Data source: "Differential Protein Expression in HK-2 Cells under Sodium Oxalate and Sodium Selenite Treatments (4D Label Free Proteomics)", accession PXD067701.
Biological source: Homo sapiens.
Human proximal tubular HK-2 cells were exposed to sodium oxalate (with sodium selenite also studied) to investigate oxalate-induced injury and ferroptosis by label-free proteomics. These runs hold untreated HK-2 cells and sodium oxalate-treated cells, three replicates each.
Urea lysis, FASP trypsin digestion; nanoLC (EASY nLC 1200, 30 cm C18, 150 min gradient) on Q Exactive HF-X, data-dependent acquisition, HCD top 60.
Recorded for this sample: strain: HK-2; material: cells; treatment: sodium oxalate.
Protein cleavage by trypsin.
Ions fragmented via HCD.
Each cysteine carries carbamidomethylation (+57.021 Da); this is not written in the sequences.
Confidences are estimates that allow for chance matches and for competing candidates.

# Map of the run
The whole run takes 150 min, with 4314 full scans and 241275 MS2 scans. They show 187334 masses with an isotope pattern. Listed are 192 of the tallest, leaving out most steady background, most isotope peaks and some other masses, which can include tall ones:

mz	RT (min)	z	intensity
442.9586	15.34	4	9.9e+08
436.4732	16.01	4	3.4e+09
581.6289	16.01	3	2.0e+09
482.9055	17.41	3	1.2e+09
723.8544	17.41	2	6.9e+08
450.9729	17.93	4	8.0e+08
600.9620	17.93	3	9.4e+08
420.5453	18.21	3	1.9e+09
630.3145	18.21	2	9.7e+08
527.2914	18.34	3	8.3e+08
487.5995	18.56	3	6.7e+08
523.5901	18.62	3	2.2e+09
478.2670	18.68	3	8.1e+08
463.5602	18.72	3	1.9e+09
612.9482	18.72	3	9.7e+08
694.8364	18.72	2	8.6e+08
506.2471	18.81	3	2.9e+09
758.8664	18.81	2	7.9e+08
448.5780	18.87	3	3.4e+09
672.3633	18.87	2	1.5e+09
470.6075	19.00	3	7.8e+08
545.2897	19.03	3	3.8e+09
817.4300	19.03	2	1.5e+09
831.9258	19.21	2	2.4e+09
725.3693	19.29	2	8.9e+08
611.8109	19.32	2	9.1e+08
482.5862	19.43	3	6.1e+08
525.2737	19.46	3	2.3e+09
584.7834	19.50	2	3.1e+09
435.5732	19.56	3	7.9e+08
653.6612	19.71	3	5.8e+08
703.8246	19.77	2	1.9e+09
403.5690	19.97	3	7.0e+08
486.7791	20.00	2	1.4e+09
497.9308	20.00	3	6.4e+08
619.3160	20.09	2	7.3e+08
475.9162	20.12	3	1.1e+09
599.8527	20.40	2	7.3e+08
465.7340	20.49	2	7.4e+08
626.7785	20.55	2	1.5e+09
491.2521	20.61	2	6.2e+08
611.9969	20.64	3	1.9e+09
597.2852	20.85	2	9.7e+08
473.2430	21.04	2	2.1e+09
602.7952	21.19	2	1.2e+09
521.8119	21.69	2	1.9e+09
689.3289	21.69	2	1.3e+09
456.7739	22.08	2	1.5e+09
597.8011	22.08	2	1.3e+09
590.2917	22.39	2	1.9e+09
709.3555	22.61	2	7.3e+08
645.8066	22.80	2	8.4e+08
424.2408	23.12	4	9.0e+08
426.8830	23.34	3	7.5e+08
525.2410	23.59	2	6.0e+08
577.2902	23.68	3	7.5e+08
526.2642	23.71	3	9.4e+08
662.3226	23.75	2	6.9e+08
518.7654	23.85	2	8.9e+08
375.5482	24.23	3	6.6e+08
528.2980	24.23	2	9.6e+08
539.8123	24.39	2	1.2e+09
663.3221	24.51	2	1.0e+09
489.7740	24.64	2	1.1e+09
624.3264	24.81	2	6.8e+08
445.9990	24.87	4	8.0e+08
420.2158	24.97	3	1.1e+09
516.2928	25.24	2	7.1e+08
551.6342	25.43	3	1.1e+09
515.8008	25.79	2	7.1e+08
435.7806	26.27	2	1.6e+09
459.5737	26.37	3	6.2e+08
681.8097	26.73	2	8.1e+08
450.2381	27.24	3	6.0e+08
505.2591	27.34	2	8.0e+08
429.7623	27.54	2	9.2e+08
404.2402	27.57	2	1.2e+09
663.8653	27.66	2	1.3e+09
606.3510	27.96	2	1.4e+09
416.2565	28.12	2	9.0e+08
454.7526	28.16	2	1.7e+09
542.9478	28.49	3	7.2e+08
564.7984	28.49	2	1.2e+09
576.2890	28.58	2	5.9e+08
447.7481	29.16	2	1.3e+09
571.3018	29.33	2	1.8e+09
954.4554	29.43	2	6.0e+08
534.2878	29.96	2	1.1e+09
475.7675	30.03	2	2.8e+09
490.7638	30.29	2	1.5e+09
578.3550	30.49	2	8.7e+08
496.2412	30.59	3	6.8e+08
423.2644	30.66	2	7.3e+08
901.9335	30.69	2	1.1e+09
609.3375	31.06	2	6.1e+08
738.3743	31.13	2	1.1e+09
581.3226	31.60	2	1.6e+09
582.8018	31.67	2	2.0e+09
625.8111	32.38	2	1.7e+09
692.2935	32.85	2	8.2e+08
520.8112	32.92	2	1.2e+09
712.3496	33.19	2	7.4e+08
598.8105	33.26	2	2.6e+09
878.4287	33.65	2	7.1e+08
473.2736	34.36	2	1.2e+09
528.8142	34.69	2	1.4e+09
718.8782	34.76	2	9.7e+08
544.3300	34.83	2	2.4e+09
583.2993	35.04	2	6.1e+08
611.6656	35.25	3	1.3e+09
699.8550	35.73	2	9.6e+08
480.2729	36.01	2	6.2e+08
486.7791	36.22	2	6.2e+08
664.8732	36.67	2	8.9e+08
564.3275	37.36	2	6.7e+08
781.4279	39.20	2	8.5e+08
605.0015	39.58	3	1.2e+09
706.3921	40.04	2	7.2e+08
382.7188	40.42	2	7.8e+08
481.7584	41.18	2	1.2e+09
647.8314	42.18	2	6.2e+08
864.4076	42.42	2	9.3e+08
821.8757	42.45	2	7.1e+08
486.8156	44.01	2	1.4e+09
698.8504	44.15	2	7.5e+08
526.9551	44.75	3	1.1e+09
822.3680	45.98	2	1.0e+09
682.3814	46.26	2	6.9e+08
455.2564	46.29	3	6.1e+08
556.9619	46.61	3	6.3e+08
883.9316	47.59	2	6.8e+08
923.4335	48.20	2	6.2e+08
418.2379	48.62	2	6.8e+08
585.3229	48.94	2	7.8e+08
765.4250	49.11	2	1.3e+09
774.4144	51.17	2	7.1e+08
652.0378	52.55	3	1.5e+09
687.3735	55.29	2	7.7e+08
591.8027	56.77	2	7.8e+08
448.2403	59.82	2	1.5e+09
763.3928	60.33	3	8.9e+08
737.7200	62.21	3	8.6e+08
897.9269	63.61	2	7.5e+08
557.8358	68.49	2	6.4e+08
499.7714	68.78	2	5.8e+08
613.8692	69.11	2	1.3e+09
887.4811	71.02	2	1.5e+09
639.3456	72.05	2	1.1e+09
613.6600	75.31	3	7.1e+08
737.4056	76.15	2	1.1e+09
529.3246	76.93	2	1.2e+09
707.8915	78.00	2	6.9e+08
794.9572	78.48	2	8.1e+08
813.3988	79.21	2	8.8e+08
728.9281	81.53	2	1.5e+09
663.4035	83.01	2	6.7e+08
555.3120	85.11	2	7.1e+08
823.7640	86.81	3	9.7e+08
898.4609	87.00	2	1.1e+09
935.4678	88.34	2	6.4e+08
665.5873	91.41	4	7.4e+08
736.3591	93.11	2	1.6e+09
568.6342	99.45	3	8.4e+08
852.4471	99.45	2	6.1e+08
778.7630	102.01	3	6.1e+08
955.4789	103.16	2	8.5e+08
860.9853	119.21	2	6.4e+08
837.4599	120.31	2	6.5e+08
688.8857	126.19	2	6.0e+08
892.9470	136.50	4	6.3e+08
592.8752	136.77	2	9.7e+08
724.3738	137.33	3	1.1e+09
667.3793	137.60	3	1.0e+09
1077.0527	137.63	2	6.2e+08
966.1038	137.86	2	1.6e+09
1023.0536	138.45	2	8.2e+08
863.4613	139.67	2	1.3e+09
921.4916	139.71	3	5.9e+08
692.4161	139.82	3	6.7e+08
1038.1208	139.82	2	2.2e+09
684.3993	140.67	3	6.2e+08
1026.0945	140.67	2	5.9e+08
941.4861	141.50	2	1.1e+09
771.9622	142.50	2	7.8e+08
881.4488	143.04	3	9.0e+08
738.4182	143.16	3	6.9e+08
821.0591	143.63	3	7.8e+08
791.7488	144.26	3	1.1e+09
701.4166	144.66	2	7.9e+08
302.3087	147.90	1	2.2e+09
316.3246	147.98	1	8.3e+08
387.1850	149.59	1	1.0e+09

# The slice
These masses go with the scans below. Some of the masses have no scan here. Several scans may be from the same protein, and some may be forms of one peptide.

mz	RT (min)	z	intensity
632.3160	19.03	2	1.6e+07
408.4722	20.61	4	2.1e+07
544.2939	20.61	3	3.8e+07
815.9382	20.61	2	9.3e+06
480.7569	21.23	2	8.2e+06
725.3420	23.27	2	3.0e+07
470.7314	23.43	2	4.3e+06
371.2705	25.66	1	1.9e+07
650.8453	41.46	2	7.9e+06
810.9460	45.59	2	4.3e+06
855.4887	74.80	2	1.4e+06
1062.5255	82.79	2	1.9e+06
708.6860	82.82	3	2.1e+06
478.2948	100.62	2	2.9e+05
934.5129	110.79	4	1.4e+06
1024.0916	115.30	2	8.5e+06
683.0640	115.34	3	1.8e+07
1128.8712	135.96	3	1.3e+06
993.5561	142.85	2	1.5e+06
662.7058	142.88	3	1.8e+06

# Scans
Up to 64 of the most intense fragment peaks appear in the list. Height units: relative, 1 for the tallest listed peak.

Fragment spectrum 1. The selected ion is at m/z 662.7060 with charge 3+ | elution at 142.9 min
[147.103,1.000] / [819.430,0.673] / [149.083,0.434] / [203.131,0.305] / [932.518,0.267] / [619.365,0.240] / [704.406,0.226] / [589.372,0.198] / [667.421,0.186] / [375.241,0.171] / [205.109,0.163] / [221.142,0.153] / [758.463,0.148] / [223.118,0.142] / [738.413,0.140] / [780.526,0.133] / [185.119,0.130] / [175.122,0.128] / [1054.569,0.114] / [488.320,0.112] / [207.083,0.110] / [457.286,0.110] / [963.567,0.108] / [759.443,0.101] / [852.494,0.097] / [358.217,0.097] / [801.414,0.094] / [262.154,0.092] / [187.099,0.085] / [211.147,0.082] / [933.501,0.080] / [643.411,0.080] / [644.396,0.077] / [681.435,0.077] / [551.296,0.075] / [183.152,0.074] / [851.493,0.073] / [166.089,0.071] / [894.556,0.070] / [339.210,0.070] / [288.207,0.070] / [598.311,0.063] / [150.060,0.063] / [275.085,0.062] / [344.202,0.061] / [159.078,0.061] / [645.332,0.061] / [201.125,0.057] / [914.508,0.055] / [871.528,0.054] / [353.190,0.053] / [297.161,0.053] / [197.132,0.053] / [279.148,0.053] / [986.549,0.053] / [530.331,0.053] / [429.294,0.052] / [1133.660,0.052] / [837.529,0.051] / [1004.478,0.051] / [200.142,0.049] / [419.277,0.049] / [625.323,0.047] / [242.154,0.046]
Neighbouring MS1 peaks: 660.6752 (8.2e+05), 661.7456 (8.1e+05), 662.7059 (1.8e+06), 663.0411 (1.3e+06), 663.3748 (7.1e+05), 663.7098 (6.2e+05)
Peak annotations: y1 175.122, b2 197.132, y2 262.154, internal-GGC 275.085, b3 344.202, y3-NH3 358.217, y3 375.241, a4 429.294, b4 457.286, y4 488.320, y5 589.372, internal-PLLGGC 598.311, b6 667.421, y6 704.406, b7 780.526, y7-H2O 801.414, y7 819.430, b8 837.529, b9 894.556, y8-H2O 914.508, y8 932.518, b10 1054.569
Peptide: VPFLPLLGGCIDDTILSR
Probability correct: 0.99
Could also be: nothing close

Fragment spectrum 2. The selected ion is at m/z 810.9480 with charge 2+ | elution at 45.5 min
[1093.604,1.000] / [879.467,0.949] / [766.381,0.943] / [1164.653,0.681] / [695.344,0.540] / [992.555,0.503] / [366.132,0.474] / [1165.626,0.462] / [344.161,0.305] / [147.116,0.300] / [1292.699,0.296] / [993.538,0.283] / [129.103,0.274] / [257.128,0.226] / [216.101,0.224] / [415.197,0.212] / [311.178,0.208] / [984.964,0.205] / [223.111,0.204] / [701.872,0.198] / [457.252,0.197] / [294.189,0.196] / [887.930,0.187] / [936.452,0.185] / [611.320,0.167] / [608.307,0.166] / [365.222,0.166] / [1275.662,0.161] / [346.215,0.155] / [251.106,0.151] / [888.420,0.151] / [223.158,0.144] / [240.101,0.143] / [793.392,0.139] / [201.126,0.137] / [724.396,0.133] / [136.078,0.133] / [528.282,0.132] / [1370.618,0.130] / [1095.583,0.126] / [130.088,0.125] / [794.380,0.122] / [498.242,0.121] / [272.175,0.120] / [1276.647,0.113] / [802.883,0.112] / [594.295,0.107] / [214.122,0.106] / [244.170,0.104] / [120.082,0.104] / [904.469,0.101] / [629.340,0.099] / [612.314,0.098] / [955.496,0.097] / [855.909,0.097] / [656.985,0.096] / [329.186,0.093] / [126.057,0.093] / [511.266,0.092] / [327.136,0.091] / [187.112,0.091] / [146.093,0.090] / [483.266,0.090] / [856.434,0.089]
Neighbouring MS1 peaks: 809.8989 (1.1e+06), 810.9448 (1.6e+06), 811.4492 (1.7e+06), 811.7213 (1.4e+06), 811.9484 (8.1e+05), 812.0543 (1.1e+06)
Peak annotations: imm(F) 120.082, y1-H2O 129.103, y1-NH3 130.088, y1 147.116, b2 201.126, internal-SQ 216.101, internal-QQ 257.128, y2 294.189, b3-H2O 311.178, b3 329.186, internal-SQQ 344.161, y3 365.222, internal-SQQA 415.197, b4 457.252, b5 528.282, y5 608.307, b6-H2O 611.320, b6-NH3 612.314, b6 629.340, y6 695.344, y13-H2O^2 701.872, y7 766.381, y8 879.467, y9 992.555, y10 1093.604, y11 1164.653, y12-NH3 1275.662, y12 1292.699
Peptide: ISQQATLLASNEAFK
Probability correct: 0.99
Could also be: nothing close

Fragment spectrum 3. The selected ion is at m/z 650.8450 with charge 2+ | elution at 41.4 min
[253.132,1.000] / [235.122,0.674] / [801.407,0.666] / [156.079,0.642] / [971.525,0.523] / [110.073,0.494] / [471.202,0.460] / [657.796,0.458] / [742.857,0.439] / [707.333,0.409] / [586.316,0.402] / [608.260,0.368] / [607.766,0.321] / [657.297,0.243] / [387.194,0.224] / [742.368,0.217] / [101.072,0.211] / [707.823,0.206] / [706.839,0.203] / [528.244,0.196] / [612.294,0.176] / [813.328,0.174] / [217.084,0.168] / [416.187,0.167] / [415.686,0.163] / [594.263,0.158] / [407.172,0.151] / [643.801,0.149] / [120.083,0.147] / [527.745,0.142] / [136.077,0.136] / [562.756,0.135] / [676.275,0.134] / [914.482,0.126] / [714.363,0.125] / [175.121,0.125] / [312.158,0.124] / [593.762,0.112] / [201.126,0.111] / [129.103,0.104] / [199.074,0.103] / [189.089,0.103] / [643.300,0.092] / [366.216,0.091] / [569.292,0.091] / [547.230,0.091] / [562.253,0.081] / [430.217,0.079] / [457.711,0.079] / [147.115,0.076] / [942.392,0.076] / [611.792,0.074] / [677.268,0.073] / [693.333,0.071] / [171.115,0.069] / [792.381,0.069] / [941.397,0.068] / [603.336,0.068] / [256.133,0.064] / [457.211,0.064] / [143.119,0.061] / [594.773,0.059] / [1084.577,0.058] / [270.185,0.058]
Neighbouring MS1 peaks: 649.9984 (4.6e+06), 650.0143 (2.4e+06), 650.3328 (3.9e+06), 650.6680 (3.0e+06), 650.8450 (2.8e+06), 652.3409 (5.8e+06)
Peak annotations: imm(Q) 101.072, y1 175.121, a2 189.089, b2-H2O 199.074, b2 217.084, b3-H2O 312.158, b4 387.194, b6-H2O 569.292, y4 586.316, y5 714.363, y6 801.407, y7 914.482, y8 971.525, y9 1084.577
Peptide: DTIGISQPQWR
Probability correct: 0.99
Could also be: nothing close

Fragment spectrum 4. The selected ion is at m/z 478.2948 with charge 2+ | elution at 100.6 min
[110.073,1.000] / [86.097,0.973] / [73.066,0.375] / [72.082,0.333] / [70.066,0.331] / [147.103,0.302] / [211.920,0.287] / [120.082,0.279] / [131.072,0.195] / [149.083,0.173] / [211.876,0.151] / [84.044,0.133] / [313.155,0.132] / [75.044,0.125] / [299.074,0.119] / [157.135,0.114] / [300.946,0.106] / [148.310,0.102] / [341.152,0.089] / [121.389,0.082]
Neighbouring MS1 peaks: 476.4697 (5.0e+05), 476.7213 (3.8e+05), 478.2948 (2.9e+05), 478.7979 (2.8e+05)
Peak annotations: no assignments
Peptide: none found

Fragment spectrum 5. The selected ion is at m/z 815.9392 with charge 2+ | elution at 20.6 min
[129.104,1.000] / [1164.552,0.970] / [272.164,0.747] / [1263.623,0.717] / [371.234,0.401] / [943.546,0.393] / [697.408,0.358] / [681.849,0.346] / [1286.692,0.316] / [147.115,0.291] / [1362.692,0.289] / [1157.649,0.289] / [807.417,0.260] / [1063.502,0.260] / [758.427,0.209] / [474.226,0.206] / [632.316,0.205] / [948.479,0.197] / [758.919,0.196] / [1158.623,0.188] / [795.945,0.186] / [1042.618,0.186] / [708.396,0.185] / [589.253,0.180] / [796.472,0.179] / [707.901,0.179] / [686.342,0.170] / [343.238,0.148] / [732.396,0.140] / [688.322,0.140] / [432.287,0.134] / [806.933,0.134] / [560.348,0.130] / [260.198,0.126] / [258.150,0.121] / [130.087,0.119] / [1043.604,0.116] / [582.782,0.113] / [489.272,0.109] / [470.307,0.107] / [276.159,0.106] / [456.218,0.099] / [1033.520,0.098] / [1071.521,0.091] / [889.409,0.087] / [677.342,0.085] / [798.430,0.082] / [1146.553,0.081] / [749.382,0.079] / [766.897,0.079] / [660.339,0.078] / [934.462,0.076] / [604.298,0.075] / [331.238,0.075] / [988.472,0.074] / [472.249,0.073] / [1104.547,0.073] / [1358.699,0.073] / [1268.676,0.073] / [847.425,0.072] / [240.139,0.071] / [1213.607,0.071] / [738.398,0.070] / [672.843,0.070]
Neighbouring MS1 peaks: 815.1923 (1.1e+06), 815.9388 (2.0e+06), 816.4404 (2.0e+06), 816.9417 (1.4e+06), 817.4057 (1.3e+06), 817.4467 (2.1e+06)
Peak annotations: y1-H2O 129.104, y1-NH3 130.087, y1 147.115, y2 260.198, y3 331.238, y4 432.287, b4-H2O 456.218, internal-KEDV 472.249, b4 474.226, y5 560.348, b5 589.253, b12-H2O^2 677.342, b12^2 686.342, b6 688.322, y6 697.408, y12^2 707.901, y13^2 758.427, y7 796.472, prec-H2O^2 806.933, prec-NH3^2 807.417, b8 934.462, y8 943.546, y9 1042.618, b9 1071.521, y10 1157.649, y11-H2O 1268.676, y11 1286.692
Peptide: DTKEDVFVHQTAIK
Probability correct: 0.99
Could also be: nothing close

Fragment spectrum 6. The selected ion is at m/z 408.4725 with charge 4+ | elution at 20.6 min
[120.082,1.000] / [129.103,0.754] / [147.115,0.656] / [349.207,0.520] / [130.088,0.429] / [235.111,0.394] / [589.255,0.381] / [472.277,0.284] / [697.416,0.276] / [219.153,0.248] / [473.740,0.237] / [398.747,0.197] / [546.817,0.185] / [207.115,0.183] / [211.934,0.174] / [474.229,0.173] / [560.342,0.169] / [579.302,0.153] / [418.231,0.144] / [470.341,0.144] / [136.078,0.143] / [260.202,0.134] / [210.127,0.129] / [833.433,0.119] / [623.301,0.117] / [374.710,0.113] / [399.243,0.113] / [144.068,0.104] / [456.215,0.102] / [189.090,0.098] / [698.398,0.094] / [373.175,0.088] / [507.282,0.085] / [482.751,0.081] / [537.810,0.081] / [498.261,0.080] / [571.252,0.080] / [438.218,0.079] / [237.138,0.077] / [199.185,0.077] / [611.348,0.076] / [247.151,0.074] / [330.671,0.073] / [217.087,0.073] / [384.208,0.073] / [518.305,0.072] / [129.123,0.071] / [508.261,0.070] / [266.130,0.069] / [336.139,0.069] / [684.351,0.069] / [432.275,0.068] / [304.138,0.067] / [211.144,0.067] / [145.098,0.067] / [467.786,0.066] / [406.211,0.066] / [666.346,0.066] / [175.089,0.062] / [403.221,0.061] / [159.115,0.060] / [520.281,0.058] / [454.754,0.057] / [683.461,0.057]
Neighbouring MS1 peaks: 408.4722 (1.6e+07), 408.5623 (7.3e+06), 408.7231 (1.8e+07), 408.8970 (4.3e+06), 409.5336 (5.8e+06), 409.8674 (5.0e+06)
The same neutral mass as scan 5, in a different charge state and at about the same time. Shared peaks include scan 5's b4, b5, y1, y2, y5 and y6.
Peak annotations: imm(F) 120.082, y1-H2O 129.103, y1-NH3 130.088, y1 147.115, a2 189.090, b2 217.087, y2 260.202, y6^2 349.207, internal-KED 373.175, internal-FVH 384.208, y7^2 398.747, internal-HQTA 438.218, b4-H2O 456.215, y8^2 472.277, b4 474.229, y5 560.342, b5-H2O 571.252, b5 589.255, y6 697.416
Peptide: DTKEDVFVHQTAIK
Probability correct: 0.99
Could also be: nothing close

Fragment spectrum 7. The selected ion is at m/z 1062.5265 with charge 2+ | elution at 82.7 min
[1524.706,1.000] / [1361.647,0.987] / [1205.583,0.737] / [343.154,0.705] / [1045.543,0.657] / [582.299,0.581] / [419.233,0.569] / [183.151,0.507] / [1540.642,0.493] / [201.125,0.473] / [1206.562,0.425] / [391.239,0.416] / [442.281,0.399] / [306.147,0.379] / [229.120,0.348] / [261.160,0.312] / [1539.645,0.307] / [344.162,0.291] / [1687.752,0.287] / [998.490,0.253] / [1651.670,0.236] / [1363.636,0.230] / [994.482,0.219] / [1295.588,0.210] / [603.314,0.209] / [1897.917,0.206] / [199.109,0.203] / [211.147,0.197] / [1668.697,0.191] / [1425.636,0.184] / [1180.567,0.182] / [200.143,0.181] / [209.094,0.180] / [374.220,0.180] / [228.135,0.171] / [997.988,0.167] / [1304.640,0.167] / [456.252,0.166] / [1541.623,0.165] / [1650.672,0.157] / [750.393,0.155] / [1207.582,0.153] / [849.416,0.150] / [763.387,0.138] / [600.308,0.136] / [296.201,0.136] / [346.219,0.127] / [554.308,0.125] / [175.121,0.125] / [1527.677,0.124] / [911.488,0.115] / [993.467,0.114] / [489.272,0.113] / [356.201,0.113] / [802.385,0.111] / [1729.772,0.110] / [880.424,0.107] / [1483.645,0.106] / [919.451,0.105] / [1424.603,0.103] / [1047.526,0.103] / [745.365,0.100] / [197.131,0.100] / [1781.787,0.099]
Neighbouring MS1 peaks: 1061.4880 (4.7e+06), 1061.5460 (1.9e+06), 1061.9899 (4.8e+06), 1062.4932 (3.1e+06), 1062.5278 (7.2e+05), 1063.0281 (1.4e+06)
Peak annotations: y1 175.121, internal-PL-CO 183.151, internal-PV 197.131, a2 199.109, b2-H2O 209.094, internal-PL 211.147, b3-H2O 306.147, b4-H2O 419.233, y4 442.281, b5-H2O 582.299, b5 600.308, b6-H2O 745.365, b7-H2O 802.385, y7 849.416, b8 919.451, y17^2 997.988, y17^2 M+1 998.490, y9 1045.543, y10 1205.583, y11 1304.640, y12 1361.647, y13 1524.706, y14 1687.752, b15 1781.787, y16 1897.917
Peptide: EPPLYYGVCPVYEDVPAR
Probability correct: 0.99
Could also be: nothing close

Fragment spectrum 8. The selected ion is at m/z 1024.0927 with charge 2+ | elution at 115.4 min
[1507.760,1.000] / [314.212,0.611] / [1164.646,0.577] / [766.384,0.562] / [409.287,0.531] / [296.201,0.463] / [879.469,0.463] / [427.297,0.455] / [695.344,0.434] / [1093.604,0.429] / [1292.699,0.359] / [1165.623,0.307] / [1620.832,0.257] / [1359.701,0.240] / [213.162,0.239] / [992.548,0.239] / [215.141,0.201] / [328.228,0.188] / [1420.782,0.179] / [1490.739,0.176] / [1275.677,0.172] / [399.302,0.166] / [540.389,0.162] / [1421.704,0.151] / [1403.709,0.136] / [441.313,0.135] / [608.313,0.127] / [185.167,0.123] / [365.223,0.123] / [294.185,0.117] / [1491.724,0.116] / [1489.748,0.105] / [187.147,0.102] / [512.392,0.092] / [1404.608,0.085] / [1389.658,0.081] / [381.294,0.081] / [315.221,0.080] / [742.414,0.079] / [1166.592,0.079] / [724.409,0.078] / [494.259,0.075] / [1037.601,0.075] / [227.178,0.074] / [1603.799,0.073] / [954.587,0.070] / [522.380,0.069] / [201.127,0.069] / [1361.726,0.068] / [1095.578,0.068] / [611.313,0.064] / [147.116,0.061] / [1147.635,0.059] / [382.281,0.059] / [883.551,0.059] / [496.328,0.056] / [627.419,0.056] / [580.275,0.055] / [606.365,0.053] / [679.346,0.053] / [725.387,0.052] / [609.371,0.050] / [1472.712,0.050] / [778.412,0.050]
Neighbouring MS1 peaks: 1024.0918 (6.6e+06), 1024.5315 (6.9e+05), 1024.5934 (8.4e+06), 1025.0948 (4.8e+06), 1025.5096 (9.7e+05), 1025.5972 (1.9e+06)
Compared with scan 2, this peptide measures about 426.29 Da heavier. Recurring here: that scan's y5, y6, y7, y8, y9, y10, y11 and y12. Moved by the same mass: that scan's b2 to 627.419 (b6 here), b5 to 954.587 (b9 here).
Peak annotations: y1 147.116, a2 185.167, internal-TL-CO 187.147, internal-VT 201.127, b2 213.162, internal-TL 215.141, internal-LI 227.178, y2 294.185, b3-H2O 296.201, b3 314.212, internal-TLI 328.228, y3 365.223, a4 399.302, b4-H2O 409.287, b4 427.297, b5-H2O 522.380, b5 540.389, y5 608.313, b6 627.419, y6 695.344, y7 766.384, y8 879.469, b9 954.587, y9 992.548, b10-H2O 1037.601, y10 1093.604, y11 1164.646, y12-NH3 1275.677, y12 1292.699
Peptide: LVTLISQQATLLASNEAFK
Probability correct: 0.99
Could also be: nothing close

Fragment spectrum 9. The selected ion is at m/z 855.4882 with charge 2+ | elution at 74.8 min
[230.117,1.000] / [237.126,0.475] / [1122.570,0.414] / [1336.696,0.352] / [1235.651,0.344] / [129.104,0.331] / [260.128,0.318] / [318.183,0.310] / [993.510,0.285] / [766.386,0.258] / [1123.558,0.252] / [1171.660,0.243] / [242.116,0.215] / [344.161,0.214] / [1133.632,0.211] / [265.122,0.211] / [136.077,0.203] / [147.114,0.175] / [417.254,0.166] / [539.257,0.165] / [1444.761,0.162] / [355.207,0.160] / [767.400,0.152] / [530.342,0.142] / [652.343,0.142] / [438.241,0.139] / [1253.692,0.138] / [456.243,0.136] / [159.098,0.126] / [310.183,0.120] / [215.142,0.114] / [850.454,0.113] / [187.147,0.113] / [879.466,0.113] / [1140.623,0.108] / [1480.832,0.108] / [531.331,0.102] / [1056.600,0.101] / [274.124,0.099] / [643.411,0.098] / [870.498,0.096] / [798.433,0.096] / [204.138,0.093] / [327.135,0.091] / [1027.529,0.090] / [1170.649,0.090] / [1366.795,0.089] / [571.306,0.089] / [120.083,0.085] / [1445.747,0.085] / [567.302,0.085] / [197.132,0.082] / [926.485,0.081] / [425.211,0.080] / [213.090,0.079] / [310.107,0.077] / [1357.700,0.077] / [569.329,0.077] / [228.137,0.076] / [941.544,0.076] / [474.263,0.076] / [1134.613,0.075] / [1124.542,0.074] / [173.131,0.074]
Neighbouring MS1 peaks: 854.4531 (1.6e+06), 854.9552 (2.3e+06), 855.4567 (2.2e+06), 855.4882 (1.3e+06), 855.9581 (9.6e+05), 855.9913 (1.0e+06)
Peak annotations: y2-NH3 213.090, y2 230.117, y3-NH3 327.135, y3 344.161, b5 571.306, b7 798.433, b8 926.485, b9 1027.529, b10 1140.623, b11 1253.692, b12 1366.795, b13 1480.832
Peptide: ALKEENIQTLLINPN
Probability correct: 0.99
Could also be: nothing close

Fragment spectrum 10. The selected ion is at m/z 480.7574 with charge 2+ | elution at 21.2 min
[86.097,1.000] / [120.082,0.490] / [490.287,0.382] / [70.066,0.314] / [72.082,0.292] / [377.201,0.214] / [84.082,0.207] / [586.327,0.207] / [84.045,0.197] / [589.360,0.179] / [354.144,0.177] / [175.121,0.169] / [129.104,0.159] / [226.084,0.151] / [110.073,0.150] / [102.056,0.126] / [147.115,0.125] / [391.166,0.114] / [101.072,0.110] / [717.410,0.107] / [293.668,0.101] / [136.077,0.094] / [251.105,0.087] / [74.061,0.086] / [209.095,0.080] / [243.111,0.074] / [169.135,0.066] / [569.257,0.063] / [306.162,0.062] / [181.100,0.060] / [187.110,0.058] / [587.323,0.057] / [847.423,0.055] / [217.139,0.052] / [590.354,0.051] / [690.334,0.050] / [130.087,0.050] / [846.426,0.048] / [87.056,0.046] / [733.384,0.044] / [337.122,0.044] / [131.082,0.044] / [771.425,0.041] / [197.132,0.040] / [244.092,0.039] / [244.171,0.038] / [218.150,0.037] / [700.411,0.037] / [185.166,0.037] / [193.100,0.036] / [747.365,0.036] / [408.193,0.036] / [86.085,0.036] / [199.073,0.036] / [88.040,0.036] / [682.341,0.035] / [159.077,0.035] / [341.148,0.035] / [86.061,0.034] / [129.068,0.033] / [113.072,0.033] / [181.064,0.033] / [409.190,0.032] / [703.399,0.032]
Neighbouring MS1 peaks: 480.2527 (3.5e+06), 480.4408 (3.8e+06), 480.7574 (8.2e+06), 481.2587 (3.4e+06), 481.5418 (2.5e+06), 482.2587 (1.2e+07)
Peak annotations: imm(V) 72.082, imm(E-H2O) 84.045, imm(L/I) 86.097, imm(N) 87.056, imm(Q) 101.072, a1 102.056, y1 175.121, b2-H2O 226.084, internal-NQ 243.111, b2 244.092, y2 306.162, b3-H2O 354.144, y3 377.201, y4 490.287, y5 589.360, y6 717.410
Peptide: ENQVLAMR
Probability correct: 0.99
Could also be: nothing close

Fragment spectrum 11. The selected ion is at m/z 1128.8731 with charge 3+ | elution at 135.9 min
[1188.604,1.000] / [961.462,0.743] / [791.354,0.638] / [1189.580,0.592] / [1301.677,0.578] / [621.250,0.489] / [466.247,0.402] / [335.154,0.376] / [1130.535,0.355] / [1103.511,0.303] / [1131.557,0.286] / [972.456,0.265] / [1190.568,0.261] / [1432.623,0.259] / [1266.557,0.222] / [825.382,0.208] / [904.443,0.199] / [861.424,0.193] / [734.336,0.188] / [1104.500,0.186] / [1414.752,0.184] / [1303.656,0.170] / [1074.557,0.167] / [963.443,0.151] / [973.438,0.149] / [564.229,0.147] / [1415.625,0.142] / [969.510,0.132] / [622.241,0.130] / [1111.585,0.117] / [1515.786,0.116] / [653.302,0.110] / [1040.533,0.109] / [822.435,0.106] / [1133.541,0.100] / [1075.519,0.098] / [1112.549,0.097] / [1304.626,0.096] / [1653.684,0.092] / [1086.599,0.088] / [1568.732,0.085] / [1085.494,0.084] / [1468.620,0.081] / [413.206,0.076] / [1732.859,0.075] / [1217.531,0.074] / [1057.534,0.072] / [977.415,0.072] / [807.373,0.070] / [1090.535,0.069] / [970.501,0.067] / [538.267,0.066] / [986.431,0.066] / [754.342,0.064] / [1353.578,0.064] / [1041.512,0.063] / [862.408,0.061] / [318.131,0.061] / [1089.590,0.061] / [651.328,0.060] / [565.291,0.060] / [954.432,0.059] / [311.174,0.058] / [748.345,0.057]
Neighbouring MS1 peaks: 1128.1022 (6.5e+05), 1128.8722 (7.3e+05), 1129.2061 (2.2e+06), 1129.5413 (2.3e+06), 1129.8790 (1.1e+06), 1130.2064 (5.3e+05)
Peak annotations: y2-NH3 318.131, y2 335.154, b5 538.267, y5 564.229, y6 621.250, y14^2 651.328, b6 653.302, y7 734.336, b7 754.342, y8 791.354, b8-H2O 807.373, b8 825.382, y9 904.443, b9-H2O 954.432, y10 961.462, b9 972.456, b18-NH3^2 977.415, y11-NH3 1057.534, y11 1074.557, b10-H2O 1085.494, b10 1103.511, y12 1131.557, y13 1188.604, b11 1266.557, y14 1301.677, b12 1353.578, y15 1414.752, y28-NH3^2 1415.625, b13 1468.620, y16 1515.786, b15 1653.684
Peptide: GHTELDTAFMYSDGQSETILGGLGLGLGGGDCR
Probability correct: 0.99
Could also be: nothing close

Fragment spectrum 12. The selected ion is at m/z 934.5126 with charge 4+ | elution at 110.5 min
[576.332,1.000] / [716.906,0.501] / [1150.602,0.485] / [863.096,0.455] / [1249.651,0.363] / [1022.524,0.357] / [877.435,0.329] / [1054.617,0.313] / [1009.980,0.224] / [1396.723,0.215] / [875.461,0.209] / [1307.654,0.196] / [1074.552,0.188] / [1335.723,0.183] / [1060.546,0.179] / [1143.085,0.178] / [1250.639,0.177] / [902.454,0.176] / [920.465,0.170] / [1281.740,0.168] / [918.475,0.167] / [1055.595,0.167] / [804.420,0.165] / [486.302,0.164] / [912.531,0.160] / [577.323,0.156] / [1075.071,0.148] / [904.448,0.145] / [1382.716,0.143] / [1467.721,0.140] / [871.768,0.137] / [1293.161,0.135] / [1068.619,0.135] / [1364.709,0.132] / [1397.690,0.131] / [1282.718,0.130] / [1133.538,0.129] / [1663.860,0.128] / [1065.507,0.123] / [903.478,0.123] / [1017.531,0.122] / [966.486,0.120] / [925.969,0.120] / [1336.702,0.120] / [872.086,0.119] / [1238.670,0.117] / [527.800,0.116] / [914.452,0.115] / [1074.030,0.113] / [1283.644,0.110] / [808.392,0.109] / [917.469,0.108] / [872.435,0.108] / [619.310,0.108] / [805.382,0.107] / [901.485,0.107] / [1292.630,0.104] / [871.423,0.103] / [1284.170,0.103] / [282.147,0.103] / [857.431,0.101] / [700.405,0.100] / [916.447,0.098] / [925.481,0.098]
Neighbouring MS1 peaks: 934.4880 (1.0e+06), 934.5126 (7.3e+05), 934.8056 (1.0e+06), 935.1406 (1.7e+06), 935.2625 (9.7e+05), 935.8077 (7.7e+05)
Peak annotations: internal-PSP 282.147, y9^2 527.800, y10^2 576.332, y13^2 716.906, b7 808.392, b8-H2O 903.478, b21-H2O^2 1143.085, y11 1238.670, b24-H2O^2 1283.644, b24-NH3^2 1284.170, y12 1335.723
Peptide: LMAVTEYIPPKPAIHPSCLPSPPSPPQEEIGLIR
Probability correct: 0.60
Could also be: nothing close
Probably mixed in: ITGEAFVQFASQELAEK [z=2] - b6 619.310, y9 1022.524, y11 1249.651, y12 1396.723

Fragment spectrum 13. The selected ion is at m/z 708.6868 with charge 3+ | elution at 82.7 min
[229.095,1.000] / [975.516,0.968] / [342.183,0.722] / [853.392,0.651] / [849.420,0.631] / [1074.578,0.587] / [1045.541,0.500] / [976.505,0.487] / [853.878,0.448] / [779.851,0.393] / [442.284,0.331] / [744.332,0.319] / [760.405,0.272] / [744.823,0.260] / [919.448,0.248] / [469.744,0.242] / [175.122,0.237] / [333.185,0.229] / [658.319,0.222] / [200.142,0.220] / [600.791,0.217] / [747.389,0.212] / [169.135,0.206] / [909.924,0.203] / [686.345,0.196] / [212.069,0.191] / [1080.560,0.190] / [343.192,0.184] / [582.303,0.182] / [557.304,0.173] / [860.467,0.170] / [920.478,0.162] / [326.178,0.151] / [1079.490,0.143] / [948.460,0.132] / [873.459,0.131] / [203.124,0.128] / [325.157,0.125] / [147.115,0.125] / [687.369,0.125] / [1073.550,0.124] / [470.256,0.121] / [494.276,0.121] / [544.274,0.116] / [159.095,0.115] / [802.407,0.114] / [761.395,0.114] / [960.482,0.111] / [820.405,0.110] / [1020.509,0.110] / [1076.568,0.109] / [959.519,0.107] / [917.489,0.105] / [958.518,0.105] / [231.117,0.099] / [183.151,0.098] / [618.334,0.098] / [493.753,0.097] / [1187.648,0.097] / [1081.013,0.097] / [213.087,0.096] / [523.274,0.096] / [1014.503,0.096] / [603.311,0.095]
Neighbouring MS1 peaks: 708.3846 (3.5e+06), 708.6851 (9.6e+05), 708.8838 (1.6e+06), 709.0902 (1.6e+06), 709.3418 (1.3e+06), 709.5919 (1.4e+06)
Same neutral mass as scan 7, at another charge and at about the same time. Recurring here: scan 7's b8, y1, y4, y7 and y9.
Peak annotations: y1 175.122, y3-NH3 326.178, y4 442.284, y9^2 523.274, y5 557.304, b5-H2O 582.303, y6 686.345, b7 820.405, y7 849.420, b8 919.448, y8 948.460, y9 1045.541, b9 1079.490
Peptide: EPPLYYGVCPVYEDVPAR
Probability correct: 0.90
Could also be: nothing close

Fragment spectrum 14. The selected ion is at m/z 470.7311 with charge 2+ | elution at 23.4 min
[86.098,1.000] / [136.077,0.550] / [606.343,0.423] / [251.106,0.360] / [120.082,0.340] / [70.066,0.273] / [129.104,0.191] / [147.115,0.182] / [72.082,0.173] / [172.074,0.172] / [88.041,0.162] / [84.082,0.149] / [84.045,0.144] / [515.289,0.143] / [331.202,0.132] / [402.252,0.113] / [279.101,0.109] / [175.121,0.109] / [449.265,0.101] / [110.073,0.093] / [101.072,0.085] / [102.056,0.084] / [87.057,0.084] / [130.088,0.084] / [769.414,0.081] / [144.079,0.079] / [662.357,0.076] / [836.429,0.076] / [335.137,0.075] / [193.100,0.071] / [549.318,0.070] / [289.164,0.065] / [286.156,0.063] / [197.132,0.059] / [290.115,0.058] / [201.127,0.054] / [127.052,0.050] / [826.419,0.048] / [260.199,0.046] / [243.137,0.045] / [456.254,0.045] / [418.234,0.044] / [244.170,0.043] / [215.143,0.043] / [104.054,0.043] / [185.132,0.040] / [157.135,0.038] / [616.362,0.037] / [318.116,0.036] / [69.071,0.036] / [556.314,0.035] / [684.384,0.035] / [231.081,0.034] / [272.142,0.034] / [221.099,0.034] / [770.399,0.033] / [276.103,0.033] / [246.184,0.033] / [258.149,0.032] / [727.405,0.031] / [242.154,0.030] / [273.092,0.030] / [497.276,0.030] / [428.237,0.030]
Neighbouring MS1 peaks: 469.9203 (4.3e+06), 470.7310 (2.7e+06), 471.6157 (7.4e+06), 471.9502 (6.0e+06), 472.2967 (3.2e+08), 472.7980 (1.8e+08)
Peak annotations: imm(P) 70.066, imm(K-NH3) 84.082, a1 88.041, imm(F) 120.082, y1-H2O 129.104, y1-NH3 130.088, imm(Y) 136.077, y1 147.115, a2 251.106, y5^2 258.149, b2 279.101, y3 331.202, y4 418.234, y5-H2O 497.276, y5 515.289, y6 662.357
Peptide: DYFPSPSK
Probability correct: 0.85
Could also be: nothing close

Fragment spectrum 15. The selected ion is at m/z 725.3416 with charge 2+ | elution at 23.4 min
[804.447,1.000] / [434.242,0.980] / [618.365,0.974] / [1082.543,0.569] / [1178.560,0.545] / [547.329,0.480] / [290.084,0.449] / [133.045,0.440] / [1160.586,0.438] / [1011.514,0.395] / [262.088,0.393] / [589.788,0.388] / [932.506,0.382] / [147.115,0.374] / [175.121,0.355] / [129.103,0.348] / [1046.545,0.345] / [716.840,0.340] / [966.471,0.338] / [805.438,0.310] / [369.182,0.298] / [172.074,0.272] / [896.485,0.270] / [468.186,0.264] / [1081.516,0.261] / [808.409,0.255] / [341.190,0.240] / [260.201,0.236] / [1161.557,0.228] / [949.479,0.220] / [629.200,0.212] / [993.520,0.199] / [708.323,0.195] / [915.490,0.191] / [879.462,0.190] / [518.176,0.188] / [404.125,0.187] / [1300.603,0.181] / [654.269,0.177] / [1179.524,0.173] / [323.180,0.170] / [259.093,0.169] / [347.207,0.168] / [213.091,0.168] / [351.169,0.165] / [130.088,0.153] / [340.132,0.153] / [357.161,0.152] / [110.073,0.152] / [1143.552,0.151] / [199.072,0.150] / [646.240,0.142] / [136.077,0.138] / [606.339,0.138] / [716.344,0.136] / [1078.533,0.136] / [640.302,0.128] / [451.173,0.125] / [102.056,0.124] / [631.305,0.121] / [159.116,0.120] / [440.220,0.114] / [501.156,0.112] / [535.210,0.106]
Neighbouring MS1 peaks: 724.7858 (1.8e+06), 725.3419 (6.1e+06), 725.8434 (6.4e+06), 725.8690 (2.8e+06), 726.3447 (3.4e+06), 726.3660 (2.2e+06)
Peak annotations: imm(E) 102.056, y1-H2O 129.103, y1-NH3 130.088, a1 133.045, y1 147.115, a2 262.088, b2 290.084, b3 404.125, b5 518.176, prec-H2O^2 716.344, y7-NH3 915.490, y7 932.506, y9 1046.545, y10-NH3 1143.552, y10 1160.586
Peptide: CENGGRCILNEK
Probability correct: 0.35
Could also be: nothing close

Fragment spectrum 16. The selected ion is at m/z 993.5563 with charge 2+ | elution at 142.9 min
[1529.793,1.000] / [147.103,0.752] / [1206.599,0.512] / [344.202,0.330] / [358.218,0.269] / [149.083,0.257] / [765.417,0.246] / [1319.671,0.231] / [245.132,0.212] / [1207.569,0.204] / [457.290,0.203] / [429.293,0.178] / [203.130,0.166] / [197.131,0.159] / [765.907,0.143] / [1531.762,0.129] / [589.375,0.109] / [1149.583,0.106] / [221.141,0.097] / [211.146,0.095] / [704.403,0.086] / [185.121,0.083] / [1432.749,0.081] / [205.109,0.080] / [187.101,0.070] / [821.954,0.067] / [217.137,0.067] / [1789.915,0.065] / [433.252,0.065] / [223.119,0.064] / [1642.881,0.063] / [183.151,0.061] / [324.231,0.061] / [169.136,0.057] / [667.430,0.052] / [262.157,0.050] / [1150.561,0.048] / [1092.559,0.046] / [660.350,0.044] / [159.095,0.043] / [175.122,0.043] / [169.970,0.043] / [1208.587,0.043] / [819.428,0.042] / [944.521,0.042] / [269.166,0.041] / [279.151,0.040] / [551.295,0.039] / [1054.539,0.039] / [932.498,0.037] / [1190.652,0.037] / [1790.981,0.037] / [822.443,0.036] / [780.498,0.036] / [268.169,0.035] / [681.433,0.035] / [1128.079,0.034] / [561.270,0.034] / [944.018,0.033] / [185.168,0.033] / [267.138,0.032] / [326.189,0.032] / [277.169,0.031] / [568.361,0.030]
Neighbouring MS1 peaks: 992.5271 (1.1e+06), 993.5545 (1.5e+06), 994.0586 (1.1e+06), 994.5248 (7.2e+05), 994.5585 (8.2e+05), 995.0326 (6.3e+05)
The same neutral mass as scan 1, at another charge and at about the same time. Shared peaks include scan 1's b4, b6, y1, y2, y5, y6, y7 and y8.
Peak annotations: a2 169.136, y1 175.122, internal-LP-CO 183.151, b2 197.131, internal-LP 211.146, y2-NH3 245.132, y2 262.157, internal-LPL 324.231, b3-H2O 326.189, b3 344.202, y3-NH3 358.218, a4 429.293, b4 457.290, internal-PFLPL 568.361, y5 589.375, y12^2 660.350, b6 667.430, y6 704.403, y14^2 765.417, b7 780.498, y7 819.428, y15^2 821.954, y8 932.498, y17^2 944.018, y17^2 M+1 944.521, y9 1092.559, y10 1149.583, y11 1206.599, y12 1319.671, y13 1432.749, y14 1529.793, y15 1642.881
Peptide: VPFLPLLGGCIDDTILSR
Probability correct: 0.99
Could also be: nothing close

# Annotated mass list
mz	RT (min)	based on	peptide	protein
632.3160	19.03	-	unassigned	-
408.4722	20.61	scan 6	DTKEDVFVHQTAIK	YBX1 (or a close relative)
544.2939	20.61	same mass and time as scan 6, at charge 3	DTKEDVFVHQTAIK	YBX1 (or a close relative)
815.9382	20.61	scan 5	DTKEDVFVHQTAIK	YBX1 (or a close relative)
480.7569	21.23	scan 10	ENQVLAMR	BCAP31
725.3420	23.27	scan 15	CENGGRCILNEK (only a guess)	LRP1B, if the peptide is right
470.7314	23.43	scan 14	DYFPSPSK	ANKLE2
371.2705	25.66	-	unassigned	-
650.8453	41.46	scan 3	DTIGISQPQWR	CAD
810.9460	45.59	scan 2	ISQQATLLASNEAFK	BCAP31
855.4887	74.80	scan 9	ALKEENIQTLLINPN	CAD
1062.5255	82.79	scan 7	EPPLYYGVCPVYEDVPAR	ANKLE2
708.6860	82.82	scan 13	EPPLYYGVCPVYEDVPAR	ANKLE2
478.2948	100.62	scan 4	unassigned	-
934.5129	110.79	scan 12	LMAVTEYIPPKPAIHPSCLPSPPSPPQEEIGLIR (uncertain)	MRPL10, if the peptide is right
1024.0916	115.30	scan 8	LVTLISQQATLLASNEAFK	BCAP31
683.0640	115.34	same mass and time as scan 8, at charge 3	LVTLISQQATLLASNEAFK	BCAP31
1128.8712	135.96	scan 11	GHTELDTAFMYSDGQSETILGGLGLGLGGGDCR	AKR7A2
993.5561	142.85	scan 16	VPFLPLLGGCIDDTILSR	MRPL10
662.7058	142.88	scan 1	VPFLPLLGGCIDDTILSR	MRPL10

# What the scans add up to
- Scans 2, 8 and 10: 3 peptides of B-cell receptor-associated protein 31 (BCAP31, P51572). These scans cover residues 119-137 and 206-213 of its 246 residues.
- Scans 3 and 9: 2 peptides of Multifunctional protein CAD (CAD, P27708). These scans cover residues 422-436 and 1056-1066 of its 2225 residues.
- Scans 7, 13 and 14: 2 peptides of Ankyrin repeat and LEM domain-containing protein 2 (ANKLE2, Q86XL3). These scans cover residues 195-212 and 255-262 of its 938 residues.